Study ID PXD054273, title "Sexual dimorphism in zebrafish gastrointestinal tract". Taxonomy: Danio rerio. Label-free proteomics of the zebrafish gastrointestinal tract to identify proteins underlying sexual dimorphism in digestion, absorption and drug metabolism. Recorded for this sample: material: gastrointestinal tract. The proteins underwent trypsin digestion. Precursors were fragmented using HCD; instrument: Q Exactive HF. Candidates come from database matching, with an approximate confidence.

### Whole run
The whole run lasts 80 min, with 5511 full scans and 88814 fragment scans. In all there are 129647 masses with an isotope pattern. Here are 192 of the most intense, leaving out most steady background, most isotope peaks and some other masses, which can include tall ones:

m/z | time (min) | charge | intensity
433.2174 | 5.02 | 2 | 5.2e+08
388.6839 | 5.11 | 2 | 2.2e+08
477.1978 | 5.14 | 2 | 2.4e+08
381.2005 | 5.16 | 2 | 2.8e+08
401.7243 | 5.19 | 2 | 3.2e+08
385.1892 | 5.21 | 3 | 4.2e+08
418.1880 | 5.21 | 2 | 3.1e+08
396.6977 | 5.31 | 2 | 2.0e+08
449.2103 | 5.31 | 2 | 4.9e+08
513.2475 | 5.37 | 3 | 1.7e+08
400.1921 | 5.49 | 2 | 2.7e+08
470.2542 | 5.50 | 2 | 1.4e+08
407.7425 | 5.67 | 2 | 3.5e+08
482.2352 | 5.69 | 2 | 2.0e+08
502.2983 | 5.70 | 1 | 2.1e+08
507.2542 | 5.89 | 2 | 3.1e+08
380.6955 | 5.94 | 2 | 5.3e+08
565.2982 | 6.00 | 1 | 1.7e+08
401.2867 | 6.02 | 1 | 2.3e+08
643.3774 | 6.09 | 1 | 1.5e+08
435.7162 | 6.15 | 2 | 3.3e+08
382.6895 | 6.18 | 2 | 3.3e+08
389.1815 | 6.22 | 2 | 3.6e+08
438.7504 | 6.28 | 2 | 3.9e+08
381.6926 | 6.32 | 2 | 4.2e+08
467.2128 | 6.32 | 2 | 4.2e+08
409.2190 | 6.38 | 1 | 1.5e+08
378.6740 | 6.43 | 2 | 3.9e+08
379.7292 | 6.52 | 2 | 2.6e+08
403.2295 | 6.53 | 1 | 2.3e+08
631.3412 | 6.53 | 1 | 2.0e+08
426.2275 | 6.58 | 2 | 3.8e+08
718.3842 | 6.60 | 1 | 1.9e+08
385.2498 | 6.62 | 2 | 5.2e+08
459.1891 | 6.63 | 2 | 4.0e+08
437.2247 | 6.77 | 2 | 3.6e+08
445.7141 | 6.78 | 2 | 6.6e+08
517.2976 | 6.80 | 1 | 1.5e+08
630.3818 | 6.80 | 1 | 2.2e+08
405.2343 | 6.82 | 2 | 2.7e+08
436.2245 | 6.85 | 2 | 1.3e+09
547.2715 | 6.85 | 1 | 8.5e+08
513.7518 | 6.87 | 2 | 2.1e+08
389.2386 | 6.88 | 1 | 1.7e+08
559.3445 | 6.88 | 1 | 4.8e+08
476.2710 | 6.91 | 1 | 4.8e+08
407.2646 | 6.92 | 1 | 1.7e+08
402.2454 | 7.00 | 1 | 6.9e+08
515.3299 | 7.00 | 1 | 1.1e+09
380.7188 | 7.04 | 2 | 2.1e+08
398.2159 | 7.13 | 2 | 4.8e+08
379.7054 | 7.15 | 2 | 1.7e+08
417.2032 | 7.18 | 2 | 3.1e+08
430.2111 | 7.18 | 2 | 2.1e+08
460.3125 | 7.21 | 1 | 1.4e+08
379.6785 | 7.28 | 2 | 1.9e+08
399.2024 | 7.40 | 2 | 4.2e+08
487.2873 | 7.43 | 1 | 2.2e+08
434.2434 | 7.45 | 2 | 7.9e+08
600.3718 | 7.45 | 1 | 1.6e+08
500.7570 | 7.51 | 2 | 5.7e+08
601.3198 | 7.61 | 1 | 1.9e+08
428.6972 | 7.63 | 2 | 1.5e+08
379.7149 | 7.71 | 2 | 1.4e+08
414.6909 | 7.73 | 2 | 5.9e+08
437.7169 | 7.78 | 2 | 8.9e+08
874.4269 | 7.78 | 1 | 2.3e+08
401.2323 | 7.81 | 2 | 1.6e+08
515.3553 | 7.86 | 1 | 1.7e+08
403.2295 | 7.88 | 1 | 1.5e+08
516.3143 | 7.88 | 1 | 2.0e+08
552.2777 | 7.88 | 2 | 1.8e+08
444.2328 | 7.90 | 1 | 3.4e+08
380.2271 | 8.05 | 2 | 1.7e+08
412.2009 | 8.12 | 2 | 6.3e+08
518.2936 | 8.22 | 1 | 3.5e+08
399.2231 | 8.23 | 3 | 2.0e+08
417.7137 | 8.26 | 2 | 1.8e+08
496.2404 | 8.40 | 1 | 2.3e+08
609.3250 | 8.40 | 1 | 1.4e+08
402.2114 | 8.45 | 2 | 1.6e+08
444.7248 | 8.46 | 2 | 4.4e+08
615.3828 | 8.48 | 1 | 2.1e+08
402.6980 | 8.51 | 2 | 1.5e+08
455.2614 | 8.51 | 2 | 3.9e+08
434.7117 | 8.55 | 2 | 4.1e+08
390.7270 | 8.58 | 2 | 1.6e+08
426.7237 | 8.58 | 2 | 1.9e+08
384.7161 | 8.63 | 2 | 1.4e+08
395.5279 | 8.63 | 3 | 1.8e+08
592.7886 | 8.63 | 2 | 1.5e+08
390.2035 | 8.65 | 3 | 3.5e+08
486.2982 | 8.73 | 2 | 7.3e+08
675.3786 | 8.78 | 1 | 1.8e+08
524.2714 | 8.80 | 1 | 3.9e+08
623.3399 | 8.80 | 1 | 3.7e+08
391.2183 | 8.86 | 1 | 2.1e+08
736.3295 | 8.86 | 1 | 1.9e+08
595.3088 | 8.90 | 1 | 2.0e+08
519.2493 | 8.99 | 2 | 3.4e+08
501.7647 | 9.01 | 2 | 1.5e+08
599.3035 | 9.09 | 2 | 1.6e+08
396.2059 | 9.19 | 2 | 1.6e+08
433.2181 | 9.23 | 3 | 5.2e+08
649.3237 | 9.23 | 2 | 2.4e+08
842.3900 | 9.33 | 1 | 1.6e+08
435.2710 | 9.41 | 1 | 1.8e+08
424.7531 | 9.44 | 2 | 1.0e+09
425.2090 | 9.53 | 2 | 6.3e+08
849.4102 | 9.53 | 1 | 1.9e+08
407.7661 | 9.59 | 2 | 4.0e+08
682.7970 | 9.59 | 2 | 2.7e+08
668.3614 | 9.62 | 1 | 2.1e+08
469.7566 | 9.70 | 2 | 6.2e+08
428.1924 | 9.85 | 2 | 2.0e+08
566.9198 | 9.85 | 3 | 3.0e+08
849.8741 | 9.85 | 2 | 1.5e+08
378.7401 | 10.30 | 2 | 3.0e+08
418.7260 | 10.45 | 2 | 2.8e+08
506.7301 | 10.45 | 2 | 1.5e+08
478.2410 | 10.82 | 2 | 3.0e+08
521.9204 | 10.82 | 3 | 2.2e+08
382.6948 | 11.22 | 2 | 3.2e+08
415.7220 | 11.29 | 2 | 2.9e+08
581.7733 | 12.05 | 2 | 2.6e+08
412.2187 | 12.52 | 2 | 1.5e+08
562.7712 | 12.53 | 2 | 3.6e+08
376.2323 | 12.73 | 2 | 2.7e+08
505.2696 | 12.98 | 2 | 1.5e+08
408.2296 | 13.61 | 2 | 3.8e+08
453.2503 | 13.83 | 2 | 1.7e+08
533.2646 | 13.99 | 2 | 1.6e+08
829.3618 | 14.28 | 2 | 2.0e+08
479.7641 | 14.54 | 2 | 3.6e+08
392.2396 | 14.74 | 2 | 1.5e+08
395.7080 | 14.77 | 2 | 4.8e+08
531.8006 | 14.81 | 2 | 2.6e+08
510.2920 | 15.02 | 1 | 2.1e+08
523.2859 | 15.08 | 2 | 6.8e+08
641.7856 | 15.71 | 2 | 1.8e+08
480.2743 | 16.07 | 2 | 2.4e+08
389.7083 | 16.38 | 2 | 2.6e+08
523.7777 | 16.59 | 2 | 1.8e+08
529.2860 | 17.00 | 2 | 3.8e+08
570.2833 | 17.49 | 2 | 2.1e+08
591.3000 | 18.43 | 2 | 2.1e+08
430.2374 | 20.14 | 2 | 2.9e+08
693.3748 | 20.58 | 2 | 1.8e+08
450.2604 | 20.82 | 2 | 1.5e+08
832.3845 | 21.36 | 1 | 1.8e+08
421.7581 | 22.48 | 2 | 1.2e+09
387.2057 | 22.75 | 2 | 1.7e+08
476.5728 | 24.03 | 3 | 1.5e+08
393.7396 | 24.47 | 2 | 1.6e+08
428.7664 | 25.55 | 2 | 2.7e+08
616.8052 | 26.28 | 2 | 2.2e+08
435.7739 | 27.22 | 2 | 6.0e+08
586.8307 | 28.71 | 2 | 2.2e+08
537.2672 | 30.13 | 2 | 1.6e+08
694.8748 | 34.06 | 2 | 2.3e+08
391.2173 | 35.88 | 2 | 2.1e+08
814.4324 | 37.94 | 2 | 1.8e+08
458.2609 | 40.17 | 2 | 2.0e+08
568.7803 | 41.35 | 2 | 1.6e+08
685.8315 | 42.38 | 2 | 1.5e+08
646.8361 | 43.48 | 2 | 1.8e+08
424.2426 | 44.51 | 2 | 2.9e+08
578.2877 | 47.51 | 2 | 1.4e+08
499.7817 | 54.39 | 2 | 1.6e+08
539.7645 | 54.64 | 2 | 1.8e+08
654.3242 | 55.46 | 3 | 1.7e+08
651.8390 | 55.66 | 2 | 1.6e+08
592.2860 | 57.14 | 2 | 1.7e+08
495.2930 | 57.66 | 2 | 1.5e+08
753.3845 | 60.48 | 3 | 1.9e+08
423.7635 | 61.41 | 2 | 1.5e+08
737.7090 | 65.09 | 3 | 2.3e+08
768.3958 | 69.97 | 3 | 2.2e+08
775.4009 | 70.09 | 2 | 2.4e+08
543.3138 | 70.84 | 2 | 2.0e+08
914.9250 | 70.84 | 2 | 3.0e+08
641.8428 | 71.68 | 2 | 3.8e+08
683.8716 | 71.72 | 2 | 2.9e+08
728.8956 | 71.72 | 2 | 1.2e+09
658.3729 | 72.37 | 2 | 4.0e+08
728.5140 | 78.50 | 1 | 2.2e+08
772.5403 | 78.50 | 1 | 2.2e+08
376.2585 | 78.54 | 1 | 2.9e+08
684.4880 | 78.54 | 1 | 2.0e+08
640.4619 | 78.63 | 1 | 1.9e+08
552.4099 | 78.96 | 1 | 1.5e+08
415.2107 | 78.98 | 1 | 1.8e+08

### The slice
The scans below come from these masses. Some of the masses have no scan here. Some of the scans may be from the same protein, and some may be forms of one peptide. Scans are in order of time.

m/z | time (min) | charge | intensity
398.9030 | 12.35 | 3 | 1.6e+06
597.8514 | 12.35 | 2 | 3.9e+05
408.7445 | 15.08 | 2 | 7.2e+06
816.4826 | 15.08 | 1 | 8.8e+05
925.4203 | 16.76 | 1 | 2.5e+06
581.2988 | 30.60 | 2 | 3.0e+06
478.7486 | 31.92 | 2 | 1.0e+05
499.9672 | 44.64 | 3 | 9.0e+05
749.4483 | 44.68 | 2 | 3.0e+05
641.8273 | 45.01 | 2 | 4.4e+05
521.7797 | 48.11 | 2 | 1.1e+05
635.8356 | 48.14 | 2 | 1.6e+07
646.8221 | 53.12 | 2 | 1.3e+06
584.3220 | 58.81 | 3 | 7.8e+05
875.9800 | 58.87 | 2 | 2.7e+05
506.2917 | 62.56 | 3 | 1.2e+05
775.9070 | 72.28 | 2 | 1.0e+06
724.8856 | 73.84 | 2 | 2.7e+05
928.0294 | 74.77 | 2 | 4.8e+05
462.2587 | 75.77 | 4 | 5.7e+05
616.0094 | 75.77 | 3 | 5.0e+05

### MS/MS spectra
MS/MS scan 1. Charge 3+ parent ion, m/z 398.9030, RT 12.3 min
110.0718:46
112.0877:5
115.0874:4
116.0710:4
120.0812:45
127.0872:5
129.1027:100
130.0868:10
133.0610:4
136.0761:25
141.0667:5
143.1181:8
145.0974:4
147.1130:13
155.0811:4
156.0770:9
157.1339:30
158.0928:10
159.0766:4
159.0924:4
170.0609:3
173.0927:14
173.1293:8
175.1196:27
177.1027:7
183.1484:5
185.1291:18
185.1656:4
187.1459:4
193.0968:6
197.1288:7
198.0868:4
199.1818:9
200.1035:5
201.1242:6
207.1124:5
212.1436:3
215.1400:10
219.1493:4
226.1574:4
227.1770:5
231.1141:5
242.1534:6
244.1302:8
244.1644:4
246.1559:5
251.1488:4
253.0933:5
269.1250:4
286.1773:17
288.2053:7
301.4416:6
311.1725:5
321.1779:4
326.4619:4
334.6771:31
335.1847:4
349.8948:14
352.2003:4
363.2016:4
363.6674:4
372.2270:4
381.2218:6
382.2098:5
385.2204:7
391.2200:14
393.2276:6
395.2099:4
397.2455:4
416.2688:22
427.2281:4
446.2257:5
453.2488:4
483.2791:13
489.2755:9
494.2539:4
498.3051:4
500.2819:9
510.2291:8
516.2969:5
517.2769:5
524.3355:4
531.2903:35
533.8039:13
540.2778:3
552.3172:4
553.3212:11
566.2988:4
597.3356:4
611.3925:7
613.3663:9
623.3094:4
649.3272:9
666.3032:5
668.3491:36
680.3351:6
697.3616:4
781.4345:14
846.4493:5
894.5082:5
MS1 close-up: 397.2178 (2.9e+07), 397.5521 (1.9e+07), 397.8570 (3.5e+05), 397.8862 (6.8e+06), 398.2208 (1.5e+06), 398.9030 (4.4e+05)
Matches:
  KTALIHDGLAR, very high
Protein: 40S ribosomal protein S12 (rps12, Q6PC90)
Fragment ions: 110.07 (imm(H)); 112.09 (imm(R-NH3)); 158.09 (y1-NH3); 175.12 (y1); 246.16 (y2); 286.18 (int(TAL)); 334.68 (y6 2+); 381.22 (b7-H2O 2+); 382.21 (y7-H2O 2+); 391.22 (y7 2+); 393.23 (parent-NH3 3+); 397.25 (b4-NH3); 416.27 (y4); 483.28 (y9 2+); 531.29 (y5); 533.80 (y10 2+); 668.35 (y6); 781.43 (y7); 894.51 (y8)

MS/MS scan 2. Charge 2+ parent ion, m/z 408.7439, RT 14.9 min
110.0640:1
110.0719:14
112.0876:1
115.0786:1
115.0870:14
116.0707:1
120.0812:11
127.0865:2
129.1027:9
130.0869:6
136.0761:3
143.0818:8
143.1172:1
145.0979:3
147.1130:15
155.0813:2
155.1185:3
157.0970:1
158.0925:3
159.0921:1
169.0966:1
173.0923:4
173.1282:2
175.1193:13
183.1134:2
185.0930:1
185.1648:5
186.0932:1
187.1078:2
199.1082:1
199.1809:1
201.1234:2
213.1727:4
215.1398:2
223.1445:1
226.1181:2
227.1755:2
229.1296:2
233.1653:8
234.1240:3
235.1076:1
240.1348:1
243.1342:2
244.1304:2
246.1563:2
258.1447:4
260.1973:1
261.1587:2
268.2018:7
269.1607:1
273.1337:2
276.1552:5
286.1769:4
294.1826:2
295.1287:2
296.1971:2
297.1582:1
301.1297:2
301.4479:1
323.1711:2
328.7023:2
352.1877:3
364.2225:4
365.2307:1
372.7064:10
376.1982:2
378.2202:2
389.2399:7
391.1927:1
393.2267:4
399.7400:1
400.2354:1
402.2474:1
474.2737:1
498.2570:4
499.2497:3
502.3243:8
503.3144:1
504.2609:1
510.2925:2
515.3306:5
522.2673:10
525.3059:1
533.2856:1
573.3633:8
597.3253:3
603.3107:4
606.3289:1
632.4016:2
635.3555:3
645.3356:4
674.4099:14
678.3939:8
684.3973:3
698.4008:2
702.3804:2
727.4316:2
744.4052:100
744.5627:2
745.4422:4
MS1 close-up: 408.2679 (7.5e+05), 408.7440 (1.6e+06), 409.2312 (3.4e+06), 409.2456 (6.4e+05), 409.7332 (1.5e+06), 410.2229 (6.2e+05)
Matches:
  AATALLEK, very high
Protein: Novel protein (si:ch211-31o18.2, Q1LYQ0)
Fragment ions: 115.09 (a2); 129.10 (y1-H2O); 130.09 (y1-NH3); 143.08 (b2); 147.11 (y1); 226.12 (b3-H2O); 244.13 (b3); 258.14 (y2-H2O); 276.16 (y2); 286.18 (int(TAL)); 297.16 (b4-H2O); 328.70 (y6-H2O 2+); 364.22 (y7-H2O 2+); 389.24 (y3); 399.74 (parent-H2O 2+); 400.24 (parent-NH3 2+); 502.32 (y4); 573.36 (y5); 674.41 (y6); 727.43 (y7-H2O); 745.44 (y7)

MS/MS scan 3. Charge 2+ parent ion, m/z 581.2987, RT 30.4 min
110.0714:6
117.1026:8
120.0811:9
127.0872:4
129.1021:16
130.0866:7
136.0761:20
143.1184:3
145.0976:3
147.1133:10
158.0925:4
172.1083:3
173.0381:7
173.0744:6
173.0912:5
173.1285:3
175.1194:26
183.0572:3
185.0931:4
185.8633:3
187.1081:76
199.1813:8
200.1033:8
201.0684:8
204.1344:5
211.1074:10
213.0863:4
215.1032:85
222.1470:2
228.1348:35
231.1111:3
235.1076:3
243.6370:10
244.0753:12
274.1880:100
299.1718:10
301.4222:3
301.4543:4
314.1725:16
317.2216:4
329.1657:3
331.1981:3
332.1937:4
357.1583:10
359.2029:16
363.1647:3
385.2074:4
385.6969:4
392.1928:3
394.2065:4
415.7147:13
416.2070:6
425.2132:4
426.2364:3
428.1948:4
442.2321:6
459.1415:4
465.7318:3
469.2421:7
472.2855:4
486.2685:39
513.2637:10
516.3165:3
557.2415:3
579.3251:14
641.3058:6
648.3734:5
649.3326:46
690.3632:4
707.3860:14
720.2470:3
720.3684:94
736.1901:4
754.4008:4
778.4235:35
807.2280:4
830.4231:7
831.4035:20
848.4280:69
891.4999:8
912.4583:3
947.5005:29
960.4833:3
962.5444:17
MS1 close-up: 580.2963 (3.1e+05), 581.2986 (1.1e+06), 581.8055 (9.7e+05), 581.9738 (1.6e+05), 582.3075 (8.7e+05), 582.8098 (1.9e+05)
Matches:
  DVVQAYPDVR, very high
Protein: RNA helicase (dhx9, A0A8M1P3F9)
Fragment ions: 136.08 (imm(Y)); 158.09 (y1-NH3); 172.11 (int(QA-CO)); 175.12 (y1); 185.09 (int(PD-CO)); 187.11 (a2); 200.10 (int(QA)); 213.09 (int(PD)); 215.10 (b2); 228.13 (int(VQ)); 235.11 (int(AY)); 274.19 (y2); 299.17 (int(VQA)); 314.17 (b3); 363.16 (int(QAY)); 415.71 (y7-H2O 2+); 416.21 (y7-NH3 2+); 442.23 (b4); 469.24 (y4-NH3); 486.27 (y4); 513.26 (b5); 649.33 (y5); 720.37 (y6); 830.42 (y7-H2O); 831.40 (y7-NH3); 848.43 (y7); 947.50 (y8)

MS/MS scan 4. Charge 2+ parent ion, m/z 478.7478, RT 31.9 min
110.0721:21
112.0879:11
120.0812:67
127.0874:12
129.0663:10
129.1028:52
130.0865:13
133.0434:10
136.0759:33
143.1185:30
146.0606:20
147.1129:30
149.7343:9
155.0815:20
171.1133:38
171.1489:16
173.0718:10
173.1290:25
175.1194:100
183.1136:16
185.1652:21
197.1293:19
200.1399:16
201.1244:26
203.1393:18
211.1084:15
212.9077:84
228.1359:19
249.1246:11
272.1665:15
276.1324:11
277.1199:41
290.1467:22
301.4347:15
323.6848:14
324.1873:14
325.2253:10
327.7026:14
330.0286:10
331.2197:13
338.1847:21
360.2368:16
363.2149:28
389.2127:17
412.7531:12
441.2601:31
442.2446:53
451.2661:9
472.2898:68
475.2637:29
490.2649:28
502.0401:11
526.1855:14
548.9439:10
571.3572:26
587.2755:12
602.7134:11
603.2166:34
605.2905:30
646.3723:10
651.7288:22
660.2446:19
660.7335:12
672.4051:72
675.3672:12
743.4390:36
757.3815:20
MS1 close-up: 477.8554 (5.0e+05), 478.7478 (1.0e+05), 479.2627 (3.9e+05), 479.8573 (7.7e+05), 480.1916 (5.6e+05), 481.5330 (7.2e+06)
Matches: not identified

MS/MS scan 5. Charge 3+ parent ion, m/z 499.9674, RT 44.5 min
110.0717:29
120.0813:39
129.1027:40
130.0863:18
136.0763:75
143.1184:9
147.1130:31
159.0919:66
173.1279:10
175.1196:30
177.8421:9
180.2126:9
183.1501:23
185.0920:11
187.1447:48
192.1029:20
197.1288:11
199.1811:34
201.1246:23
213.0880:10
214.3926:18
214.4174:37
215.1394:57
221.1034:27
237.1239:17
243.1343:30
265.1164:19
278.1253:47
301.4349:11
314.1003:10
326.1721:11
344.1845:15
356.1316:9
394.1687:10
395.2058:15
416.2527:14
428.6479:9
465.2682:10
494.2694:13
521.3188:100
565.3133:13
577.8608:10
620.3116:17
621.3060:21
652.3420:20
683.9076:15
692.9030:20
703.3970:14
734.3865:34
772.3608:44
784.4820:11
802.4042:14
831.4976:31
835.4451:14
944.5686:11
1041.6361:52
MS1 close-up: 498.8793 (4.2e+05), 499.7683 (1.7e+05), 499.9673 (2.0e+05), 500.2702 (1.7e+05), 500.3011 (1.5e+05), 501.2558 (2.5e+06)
Matches:
  IETIPIKEQLSVK, very high
Protein: Novel protein (si:ch211-31o18.2, Q1LYQ0)
Fragment ions: 129.10 (y1-H2O); 130.09 (y1-NH3); 147.11 (y1); 215.14 (a2); 243.13 (b2); 326.17 (b3-H2O); 344.18 (b3); 416.25 (y7 2+); 521.32 (y9 2+); 577.86 (y10 2+); 683.91 (y12-H2O 2+); 692.90 (y12 2+); 703.40 (y6); 831.50 (y7); 944.57 (y8); 1041.64 (y9)

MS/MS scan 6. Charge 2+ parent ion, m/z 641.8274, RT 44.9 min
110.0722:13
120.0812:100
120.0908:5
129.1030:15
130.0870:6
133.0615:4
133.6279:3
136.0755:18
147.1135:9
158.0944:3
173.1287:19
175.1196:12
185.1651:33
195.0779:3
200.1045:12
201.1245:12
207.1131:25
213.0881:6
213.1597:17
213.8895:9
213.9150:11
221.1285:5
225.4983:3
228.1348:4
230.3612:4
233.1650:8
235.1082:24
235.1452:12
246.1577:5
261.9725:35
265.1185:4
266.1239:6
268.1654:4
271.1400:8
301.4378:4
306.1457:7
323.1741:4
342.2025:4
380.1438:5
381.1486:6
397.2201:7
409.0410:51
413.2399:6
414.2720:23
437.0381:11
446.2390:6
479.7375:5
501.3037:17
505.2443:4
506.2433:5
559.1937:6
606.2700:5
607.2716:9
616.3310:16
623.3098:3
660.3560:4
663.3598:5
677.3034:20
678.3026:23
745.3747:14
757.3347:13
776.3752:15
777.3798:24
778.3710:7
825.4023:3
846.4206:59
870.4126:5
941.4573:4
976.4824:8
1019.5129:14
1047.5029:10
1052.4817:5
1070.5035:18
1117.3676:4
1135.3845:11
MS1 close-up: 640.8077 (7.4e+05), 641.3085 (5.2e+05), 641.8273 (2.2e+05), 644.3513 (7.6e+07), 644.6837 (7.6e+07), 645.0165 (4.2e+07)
Matches:
  LVEALC[Carbamidomethyl]AEHQI, moderate
Protein: 40S ribosomal protein S12 (rps12, Q6PC90), if the peptide is right
Fragment ions: 110.07 (imm(H)); 185.17 (a2); 213.16 (b2); 342.20 (b3); 397.22 (y3); 413.24 (b4); 757.33 (y6); 870.41 (y7); 941.46 (y8); 1052.48 (y9-H2O); 1070.50 (y9)

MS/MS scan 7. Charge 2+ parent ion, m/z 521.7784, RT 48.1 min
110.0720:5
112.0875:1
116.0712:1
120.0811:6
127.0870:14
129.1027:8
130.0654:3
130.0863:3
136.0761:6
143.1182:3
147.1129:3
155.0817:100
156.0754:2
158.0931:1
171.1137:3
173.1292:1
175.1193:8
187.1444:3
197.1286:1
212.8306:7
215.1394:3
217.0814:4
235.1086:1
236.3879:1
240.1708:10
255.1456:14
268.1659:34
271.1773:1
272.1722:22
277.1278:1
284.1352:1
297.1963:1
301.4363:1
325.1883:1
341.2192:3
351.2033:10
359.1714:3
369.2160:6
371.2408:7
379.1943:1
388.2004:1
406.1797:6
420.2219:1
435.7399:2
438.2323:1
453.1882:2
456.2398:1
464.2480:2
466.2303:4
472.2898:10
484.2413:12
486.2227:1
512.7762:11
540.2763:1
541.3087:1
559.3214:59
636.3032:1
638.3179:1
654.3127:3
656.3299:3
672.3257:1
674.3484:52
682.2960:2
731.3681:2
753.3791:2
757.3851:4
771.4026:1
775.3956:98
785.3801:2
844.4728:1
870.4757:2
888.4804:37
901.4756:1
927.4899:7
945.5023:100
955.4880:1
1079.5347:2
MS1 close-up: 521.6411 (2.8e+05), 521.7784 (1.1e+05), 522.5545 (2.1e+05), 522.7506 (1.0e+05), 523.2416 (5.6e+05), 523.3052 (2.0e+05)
Matches:
  PGLTDSTVPR, very high
Protein: 40S ribosomal protein S6 (rps6, Q6DHL6)
Fragment ions: 112.09 (imm(R-NH3)); 127.09 (a2); 143.12 (int(GL-CO)); 155.08 (b2); 158.09 (y1-NH3); 171.11 (int(GL)); 175.12 (y1); 187.14 (int(LT-CO)); 197.13 (int(VP)); 215.14 (int(LT)); 217.08 (int(TD)); 240.17 (a3); 255.15 (y2-NH3); 268.17 (b3); 272.17 (y2); 341.22 (a4); 351.20 (b4-H2O); 369.22 (b4); 371.24 (y3); 379.19 (y7-H2O 2+); 388.20 (y7 2+); 435.74 (y8-H2O 2+); 464.25 (y9-H2O 2+); 466.23 (b5-H2O); 472.29 (y4); 484.24 (b5); 512.78 (parent-H2O 2+); 541.31 (y5-H2O); 559.32 (y5); 654.31 (b7-H2O); 672.33 (b7); 674.35 (y6); 753.38 (b8-H2O); 757.39 (y7-H2O); 775.40 (y7); 870.48 (y8-H2O); 888.48 (y8); 927.49 (y9-H2O); 945.50 (y9)

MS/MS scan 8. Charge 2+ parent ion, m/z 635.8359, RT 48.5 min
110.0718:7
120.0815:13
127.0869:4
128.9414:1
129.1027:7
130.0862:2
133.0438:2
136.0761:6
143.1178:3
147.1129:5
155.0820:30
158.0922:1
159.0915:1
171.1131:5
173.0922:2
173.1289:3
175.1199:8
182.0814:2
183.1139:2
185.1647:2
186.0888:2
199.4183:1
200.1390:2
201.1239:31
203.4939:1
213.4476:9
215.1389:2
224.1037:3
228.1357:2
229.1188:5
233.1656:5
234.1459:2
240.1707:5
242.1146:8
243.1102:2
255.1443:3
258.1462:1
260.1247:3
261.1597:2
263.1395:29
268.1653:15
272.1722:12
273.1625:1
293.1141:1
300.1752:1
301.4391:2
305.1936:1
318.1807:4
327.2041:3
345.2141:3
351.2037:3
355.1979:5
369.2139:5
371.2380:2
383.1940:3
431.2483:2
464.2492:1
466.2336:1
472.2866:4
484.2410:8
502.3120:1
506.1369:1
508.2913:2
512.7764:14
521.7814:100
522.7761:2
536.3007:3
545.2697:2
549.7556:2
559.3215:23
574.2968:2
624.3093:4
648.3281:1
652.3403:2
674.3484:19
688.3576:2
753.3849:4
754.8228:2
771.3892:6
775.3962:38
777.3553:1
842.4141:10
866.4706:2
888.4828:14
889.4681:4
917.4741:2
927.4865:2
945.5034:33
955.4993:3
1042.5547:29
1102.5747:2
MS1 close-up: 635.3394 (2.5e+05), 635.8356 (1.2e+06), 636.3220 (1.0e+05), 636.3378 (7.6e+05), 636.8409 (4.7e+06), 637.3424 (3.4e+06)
Against scan 7, this peptide measures about 228.12 Da heavier. The two peak together, so the shorter may have broken off the longer in the ion source. The peaks in common include that scan's y2, y3, y4, y5, y6, y7, y8 and y9. Shifted by that mass: that scan's b2 to 383.19 (b4 here).
Matches:
  DIPGLTDSTVPR, very high
Protein: 40S ribosomal protein S6 (rps6, Q6DHL6)
Fragment ions: 127.09 (int(PG-CO)); 143.12 (int(GL-CO)); 155.08 (int(PG)); 158.09 (y1-NH3); 171.11 (int(GL)); 175.12 (y1); 201.12 (a2); 215.14 (int(LT)); 229.12 (b2); 255.14 (y2-NH3); 268.17 (int(IPG)); 272.17 (y2); 355.20 (a4); 369.21 (int(PGLT)); 371.24 (y3); 383.19 (b4); 464.25 (y9-H2O 2+); 472.29 (y4); 484.24 (int(PGLTD)); 512.78 (y10-H2O 2+); 521.78 (y10 2+); 559.32 (y5); 674.35 (y6); 775.40 (y7); 888.48 (y8); 927.49 (y9-H2O); 945.50 (y9); 1042.55 (y10)

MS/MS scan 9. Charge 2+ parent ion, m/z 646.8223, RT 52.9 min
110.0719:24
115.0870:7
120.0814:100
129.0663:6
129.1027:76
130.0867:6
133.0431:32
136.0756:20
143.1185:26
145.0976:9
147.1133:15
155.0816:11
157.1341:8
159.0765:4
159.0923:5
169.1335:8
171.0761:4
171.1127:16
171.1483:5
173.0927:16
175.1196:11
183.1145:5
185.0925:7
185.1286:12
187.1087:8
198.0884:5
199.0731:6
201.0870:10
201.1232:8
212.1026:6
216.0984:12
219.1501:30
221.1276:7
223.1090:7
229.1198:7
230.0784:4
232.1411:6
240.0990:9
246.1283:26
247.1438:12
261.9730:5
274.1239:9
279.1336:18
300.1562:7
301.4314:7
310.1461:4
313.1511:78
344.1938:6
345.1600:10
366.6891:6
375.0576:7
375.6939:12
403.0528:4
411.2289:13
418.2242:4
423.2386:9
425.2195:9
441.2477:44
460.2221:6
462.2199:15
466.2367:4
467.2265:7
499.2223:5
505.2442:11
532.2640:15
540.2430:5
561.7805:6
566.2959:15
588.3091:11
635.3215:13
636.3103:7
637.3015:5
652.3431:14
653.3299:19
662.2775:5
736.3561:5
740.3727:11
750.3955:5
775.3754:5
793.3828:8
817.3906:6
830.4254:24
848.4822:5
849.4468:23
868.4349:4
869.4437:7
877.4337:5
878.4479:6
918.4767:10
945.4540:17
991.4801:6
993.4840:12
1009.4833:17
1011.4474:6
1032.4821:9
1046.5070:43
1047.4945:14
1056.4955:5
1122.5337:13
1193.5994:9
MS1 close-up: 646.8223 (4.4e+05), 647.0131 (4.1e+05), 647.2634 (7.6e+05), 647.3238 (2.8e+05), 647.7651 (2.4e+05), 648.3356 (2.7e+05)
Matches:
  VFTDGQINWGR, very high
Protein: BCL2 associated X, apoptosis regulator b (baxb, Q5EAR7)
Fragment ions: 120.08 (imm(F)); 159.09 (imm(W)); 175.12 (y1); 219.15 (a2); 232.14 (y2); 247.14 (b2); 418.22 (y3); 532.26 (y4); 830.43 (y7); 945.45 (y8); 1046.51 (y9)

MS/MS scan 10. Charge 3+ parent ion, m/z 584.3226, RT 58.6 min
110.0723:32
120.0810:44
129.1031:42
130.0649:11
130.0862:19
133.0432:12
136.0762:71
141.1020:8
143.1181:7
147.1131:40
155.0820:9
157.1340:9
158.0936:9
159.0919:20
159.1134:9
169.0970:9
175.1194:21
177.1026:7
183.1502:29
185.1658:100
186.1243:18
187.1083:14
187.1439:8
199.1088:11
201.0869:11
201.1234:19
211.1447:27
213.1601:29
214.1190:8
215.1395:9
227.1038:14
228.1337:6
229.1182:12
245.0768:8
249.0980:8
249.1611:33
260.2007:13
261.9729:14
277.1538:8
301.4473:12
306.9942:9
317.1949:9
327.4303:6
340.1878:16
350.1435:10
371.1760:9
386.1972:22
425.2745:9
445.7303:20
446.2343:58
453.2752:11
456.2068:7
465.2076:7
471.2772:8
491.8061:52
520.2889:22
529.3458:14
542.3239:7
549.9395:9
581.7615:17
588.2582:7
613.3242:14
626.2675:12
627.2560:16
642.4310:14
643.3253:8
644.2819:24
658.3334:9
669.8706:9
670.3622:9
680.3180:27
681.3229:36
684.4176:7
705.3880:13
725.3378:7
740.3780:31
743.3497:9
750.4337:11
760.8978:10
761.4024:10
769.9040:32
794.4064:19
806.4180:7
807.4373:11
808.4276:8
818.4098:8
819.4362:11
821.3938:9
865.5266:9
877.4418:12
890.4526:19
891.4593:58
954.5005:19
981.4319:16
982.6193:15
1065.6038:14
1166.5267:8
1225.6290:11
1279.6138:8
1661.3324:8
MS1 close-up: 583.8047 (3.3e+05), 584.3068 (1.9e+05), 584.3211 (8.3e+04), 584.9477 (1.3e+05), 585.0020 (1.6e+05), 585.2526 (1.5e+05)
Matches:
  LVEALC[Carbamidomethyl]AEHQINLIK, very high
Protein: 40S ribosomal protein S12 (rps12, Q6PC90)
Fragment ions: 110.07 (imm(H)); 129.10 (y1-H2O); 130.09 (y1-NH3); 133.04 (imm(C(cam))); 147.11 (y1); 185.17 (a2); 187.14 (y3 2+); 213.16 (b2); 260.20 (y2); 613.32 (y10 2+); 669.87 (y11 2+); 681.32 (b12-NH3 2+); 705.39 (y12 2+); 760.90 (y13-H2O 2+); 761.40 (y13-NH3 2+); 769.90 (y13 2+); 794.41 (b14-NH3 2+); 819.44 (y14 2+); 865.53 (y7); 1065.60 (y9); 1225.63 (y10)

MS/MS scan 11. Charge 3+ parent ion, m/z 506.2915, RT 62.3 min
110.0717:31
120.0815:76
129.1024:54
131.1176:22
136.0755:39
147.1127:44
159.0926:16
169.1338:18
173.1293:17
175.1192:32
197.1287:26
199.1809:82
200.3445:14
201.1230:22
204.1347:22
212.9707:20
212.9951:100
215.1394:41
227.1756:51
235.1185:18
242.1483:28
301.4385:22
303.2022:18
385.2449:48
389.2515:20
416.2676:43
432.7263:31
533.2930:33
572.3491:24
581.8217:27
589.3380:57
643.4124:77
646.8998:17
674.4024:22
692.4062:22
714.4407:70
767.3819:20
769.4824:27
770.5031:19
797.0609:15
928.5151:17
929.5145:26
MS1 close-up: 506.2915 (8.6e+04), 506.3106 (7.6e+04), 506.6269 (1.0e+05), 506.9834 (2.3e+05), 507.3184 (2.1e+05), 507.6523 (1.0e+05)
Matches:
  LQIPHDVAAGVAGLR, very high
Protein: RNA helicase (dhx9, A0A8M1P3F9)
Fragment ions: 110.07 (imm(H)); 175.12 (y1); 242.15 (b2); 416.27 (y4); 533.29 (y11 2+); 572.35 (y6); 581.82 (y12 2+); 589.34 (b5); 928.52 (y10)

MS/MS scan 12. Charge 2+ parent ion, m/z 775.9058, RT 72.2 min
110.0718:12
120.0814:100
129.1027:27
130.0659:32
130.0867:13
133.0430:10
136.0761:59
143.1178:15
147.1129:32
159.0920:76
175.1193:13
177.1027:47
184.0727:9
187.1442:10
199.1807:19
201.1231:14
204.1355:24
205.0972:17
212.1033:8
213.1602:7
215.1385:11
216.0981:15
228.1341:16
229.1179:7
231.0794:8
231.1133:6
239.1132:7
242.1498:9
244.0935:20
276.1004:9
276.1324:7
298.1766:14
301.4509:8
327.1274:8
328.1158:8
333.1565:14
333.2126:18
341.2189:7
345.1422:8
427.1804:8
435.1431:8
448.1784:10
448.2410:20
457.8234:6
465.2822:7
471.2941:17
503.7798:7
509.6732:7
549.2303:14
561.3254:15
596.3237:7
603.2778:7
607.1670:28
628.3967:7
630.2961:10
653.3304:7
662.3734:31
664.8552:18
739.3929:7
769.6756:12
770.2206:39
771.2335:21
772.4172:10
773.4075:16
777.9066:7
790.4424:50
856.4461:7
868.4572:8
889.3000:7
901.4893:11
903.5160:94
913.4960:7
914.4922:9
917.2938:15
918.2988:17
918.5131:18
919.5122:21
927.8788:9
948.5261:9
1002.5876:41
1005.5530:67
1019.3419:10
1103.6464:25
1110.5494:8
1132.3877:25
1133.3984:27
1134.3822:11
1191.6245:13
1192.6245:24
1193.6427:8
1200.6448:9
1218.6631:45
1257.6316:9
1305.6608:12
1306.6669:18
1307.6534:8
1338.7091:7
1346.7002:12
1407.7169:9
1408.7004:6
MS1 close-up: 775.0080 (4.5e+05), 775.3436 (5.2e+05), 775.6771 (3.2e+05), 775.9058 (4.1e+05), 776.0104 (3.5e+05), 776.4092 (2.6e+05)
Matches:
  GFQDTVLQTIDSVK, very high
Protein: Epoxide hydrolase (ephx5, A0A8M9QAE5)
Fragment ions: 120.08 (imm(F)); 129.10 (y1-H2O); 130.09 (y1-NH3); 147.11 (y1); 177.10 (a2); 205.10 (b2); 333.16 (b3); 333.21 (y3); 341.22 (int(VLQ)); 345.14 (int(QDT)); 448.18 (b4); 448.24 (y4); 549.23 (b5); 561.33 (y5); 630.30 (b6-H2O); 662.37 (y6); 664.86 (y12-H2O 2+); 772.42 (y7-H2O); 773.41 (y7-NH3); 903.52 (y8); 1002.59 (y9); 1200.64 (y11-H2O); 1218.66 (y11)

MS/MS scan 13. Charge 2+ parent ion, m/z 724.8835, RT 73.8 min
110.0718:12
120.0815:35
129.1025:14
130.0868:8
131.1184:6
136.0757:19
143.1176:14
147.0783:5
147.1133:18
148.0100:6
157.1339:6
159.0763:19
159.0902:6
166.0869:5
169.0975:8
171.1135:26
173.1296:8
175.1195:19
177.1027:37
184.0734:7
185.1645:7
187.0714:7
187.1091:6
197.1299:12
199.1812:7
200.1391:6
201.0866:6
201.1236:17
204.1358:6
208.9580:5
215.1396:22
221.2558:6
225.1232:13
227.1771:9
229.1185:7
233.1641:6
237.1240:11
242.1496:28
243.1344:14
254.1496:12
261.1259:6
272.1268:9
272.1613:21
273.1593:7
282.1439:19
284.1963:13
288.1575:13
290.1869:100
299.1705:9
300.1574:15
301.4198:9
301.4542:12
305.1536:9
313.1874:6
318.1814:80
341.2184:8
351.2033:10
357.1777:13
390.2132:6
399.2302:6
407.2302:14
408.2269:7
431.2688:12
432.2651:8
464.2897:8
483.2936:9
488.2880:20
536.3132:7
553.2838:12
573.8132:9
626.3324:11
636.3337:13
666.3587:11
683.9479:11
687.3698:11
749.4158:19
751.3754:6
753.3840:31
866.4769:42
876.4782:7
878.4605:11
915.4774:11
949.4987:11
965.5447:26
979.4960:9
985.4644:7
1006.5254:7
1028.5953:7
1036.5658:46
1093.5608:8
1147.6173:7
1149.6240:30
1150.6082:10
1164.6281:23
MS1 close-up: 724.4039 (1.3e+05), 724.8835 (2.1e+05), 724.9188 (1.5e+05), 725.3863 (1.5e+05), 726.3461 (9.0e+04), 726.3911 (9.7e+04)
Matches:
  E[Carbamidomethyl]LLSAELGDIFGK, low
  [Carbamidomethyl]-ELLSAELGDIFGK, very low
Protein: Protein S100 (icn, Q6XG62)
Fragment ions, assuming the first: 120.08 (imm(F)); 129.10 (y1-H2O); 130.09 (y1-NH3); 147.11 (y1); 159.08 (a1); 187.11 (y2-NH3); 204.14 (y2); 272.16 (a2); 282.14 (b2-H2O); 300.16 (b2); 351.20 (y3); 464.29 (y4); 636.33 (y6); 749.42 (y7); 878.46 (y8); 949.50 (y9); 985.46 (b9); 1149.62 (y11)

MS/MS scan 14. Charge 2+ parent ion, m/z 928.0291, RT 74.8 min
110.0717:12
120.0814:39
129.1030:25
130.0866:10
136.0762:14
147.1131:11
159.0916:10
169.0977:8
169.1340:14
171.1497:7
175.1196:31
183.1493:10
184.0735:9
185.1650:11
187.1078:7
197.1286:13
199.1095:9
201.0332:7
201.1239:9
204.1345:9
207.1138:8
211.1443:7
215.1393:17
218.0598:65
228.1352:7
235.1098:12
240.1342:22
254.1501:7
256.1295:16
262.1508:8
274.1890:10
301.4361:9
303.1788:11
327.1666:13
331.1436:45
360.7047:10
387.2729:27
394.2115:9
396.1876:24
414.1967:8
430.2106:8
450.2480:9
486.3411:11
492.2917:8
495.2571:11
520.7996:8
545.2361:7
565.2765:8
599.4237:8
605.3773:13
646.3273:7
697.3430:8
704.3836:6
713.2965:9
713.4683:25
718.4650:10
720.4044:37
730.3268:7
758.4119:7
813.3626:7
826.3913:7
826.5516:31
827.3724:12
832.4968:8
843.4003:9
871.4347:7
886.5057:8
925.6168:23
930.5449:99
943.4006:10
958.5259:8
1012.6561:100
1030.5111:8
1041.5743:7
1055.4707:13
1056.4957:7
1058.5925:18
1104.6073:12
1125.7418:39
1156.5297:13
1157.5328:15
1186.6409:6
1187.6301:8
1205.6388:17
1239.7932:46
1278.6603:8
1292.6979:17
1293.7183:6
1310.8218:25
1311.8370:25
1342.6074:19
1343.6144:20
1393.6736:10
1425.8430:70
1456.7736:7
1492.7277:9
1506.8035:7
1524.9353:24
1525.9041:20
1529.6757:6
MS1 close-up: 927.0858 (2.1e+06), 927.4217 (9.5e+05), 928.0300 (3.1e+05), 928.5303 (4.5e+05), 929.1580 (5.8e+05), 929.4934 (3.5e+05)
Matches:
  GC[Carbamidomethyl]IVDANLSVLNLVIVR, very high
Protein: 40S ribosomal protein S6 (rps6, Q6DHL6)
Fragment ions: 175.12 (y1); 218.06 (b2); 274.19 (y2); 331.14 (b3); 387.27 (y3); 414.20 (int(DANL)); 430.21 (b4); 486.34 (y4); 545.24 (b5); 599.42 (y5); 713.30 (b7-NH3); 713.47 (y6); 730.33 (b7); 826.39 (b8-NH3); 826.55 (y7); 843.40 (b8); 925.62 (y8); 1012.66 (y9); 1125.74 (y10); 1239.79 (y11); 1310.82 (y12); 1425.84 (y13); 1524.94 (y14)

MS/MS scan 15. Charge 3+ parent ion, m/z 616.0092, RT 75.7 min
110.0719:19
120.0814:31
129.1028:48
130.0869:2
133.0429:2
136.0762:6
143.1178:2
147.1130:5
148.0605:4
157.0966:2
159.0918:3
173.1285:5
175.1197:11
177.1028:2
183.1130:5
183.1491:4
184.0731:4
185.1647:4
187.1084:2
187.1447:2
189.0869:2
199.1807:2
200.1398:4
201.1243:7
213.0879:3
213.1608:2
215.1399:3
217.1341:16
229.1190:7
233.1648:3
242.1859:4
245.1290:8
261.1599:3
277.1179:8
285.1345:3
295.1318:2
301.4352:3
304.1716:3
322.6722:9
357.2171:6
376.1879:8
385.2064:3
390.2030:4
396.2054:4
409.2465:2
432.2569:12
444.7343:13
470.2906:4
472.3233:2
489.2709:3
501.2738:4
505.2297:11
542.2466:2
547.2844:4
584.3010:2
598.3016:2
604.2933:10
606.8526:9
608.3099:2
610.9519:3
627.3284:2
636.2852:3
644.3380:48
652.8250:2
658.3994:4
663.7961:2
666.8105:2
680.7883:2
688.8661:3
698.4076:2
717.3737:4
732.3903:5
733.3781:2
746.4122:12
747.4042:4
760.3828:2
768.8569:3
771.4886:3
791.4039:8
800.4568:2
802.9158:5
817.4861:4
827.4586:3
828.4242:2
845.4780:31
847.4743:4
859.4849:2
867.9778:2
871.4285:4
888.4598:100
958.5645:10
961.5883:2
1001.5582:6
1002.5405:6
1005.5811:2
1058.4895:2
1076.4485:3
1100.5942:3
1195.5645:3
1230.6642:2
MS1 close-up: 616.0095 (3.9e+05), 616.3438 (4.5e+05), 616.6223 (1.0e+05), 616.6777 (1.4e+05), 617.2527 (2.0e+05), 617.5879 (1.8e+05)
Matches:
  LKDLFEVIPFPDKER, very high
Protein: Novel protein (si:ch211-31o18.2, Q1LYQ0)
Fragment ions: 120.08 (imm(F)); 175.12 (y1); 185.16 (int(VI-CO)); 201.12 (int(DL-CO)); 213.09 (int(PD)); 213.16 (int(VI)); 217.13 (int(PF-CO)); 229.12 (int(DL)); 233.16 (int(LF-CO)); 242.19 (b2); 245.13 (int(PF)); 261.16 (int(LF)); 277.12 (int(FE)); 322.67 (y5 2+); 357.22 (b3); 376.19 (int(DLF)); 390.20 (int(LFE)); 396.21 (y6 2+); 432.26 (y3); 444.73 (y7 2+); 470.29 (b4); 489.27 (int(LFEV)); 501.27 (y8 2+); 505.23 (int(DLFE)); 547.28 (y4); 644.34 (y5); 688.87 (y11 2+); 746.41 (b6); 791.40 (y6); 802.92 (y13 2+); 817.49 (a7); 827.46 (b7-H2O); 845.48 (b7); 871.43 (y7-NH3); 888.46 (y7); 958.56 (b8); 1001.56 (y8); 1100.59 (y9)

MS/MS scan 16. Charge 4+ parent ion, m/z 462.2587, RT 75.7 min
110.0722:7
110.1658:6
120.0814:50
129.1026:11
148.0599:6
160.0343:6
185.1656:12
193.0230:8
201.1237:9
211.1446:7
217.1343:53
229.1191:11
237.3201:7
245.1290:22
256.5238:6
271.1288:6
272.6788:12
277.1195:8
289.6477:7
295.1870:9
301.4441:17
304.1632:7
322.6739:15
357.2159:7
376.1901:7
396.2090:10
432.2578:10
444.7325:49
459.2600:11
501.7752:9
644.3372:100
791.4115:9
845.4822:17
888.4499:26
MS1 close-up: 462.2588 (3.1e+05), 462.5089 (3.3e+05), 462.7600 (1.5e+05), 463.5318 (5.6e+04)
Same neutral mass as scan 15, at another charge and at about the same time. The peaks in common include that scan's b7, y3, y5, y5 2+, y6, y6 2+, y7 and y7 2+.
Matches:
  LKDLFEVIPFPDKER, very high
Protein: Novel protein (si:ch211-31o18.2, Q1LYQ0)
Fragment ions: 120.08 (imm(F)); 201.12 (int(DL-CO)); 211.14 (int(IP)); 217.13 (int(PF-CO)); 229.12 (int(DL)); 245.13 (int(PF)); 277.12 (int(FE)); 304.16 (y2); 322.67 (y5 2+); 357.22 (b3); 376.19 (int(DLF)); 396.21 (y6 2+); 432.26 (y3); 444.73 (y7 2+); 644.34 (y5); 791.41 (y6); 845.48 (b7); 888.45 (y7)

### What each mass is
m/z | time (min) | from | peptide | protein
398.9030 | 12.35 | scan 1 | KTALIHDGLAR | rps12
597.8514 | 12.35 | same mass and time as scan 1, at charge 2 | KTALIHDGLAR | rps12
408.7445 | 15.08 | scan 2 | AATALLEK | si:ch211-31o18.2
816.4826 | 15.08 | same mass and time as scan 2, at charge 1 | AATALLEK | si:ch211-31o18.2
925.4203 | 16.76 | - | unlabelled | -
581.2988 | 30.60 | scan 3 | DVVQAYPDVR | dhx9
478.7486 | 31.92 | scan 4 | unlabelled | -
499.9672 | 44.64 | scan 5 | IETIPIKEQLSVK | si:ch211-31o18.2
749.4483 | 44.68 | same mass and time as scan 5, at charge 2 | IETIPIKEQLSVK | si:ch211-31o18.2
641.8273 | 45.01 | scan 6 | LVEALC[Carbamidomethyl]AEHQI (uncertain) | rps12, if the peptide is right
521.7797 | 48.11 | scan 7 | PGLTDSTVPR | rps6
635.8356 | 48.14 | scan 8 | DIPGLTDSTVPR | rps6
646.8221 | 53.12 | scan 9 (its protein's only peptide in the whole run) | VFTDGQINWGR | baxb (rests on one peptide)
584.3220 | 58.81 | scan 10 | LVEALC[Carbamidomethyl]AEHQINLIK | rps12
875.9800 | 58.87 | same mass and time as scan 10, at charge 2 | LVEALC[Carbamidomethyl]AEHQINLIK | rps12
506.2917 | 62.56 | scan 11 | LQIPHDVAAGVAGLR | dhx9
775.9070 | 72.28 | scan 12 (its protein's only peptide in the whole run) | GFQDTVLQTIDSVK | ephx5 (rests on one peptide)
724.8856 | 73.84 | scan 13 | E[Carbamidomethyl]LLSAELGDIFGK (site uncertain) | icn
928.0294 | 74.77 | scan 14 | GC[Carbamidomethyl]IVDANLSVLNLVIVR | rps6
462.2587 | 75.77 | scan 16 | LKDLFEVIPFPDKER | si:ch211-31o18.2
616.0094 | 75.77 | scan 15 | LKDLFEVIPFPDKER | si:ch211-31o18.2

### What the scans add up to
- Scans 1 and 10: 2 peptides of 40S ribosomal protein S12 (rps12, Q6PC90). These scans cover residues 23-33 and 64-78 of its 132 residues. Scan 6 may belong here too.
- Scans 2, 5, 15 and 16: 3 peptides of Novel protein (si:ch211-31o18.2, Q1LYQ0). These scans cover residues 182-209 and 231-238 of its 271 residues.
- Scans 3 and 11: 2 peptides of RNA helicase (dhx9, A0A8M1P3F9). These scans cover residues 536-545 and 1096-1110 of its 1270 residues.
- Scans 7, 8 and 14: 3 peptides of 40S ribosomal protein S6 (rps6, Q6DHL6). These scans cover residues 99-115 and 120-131 of its 249 residues.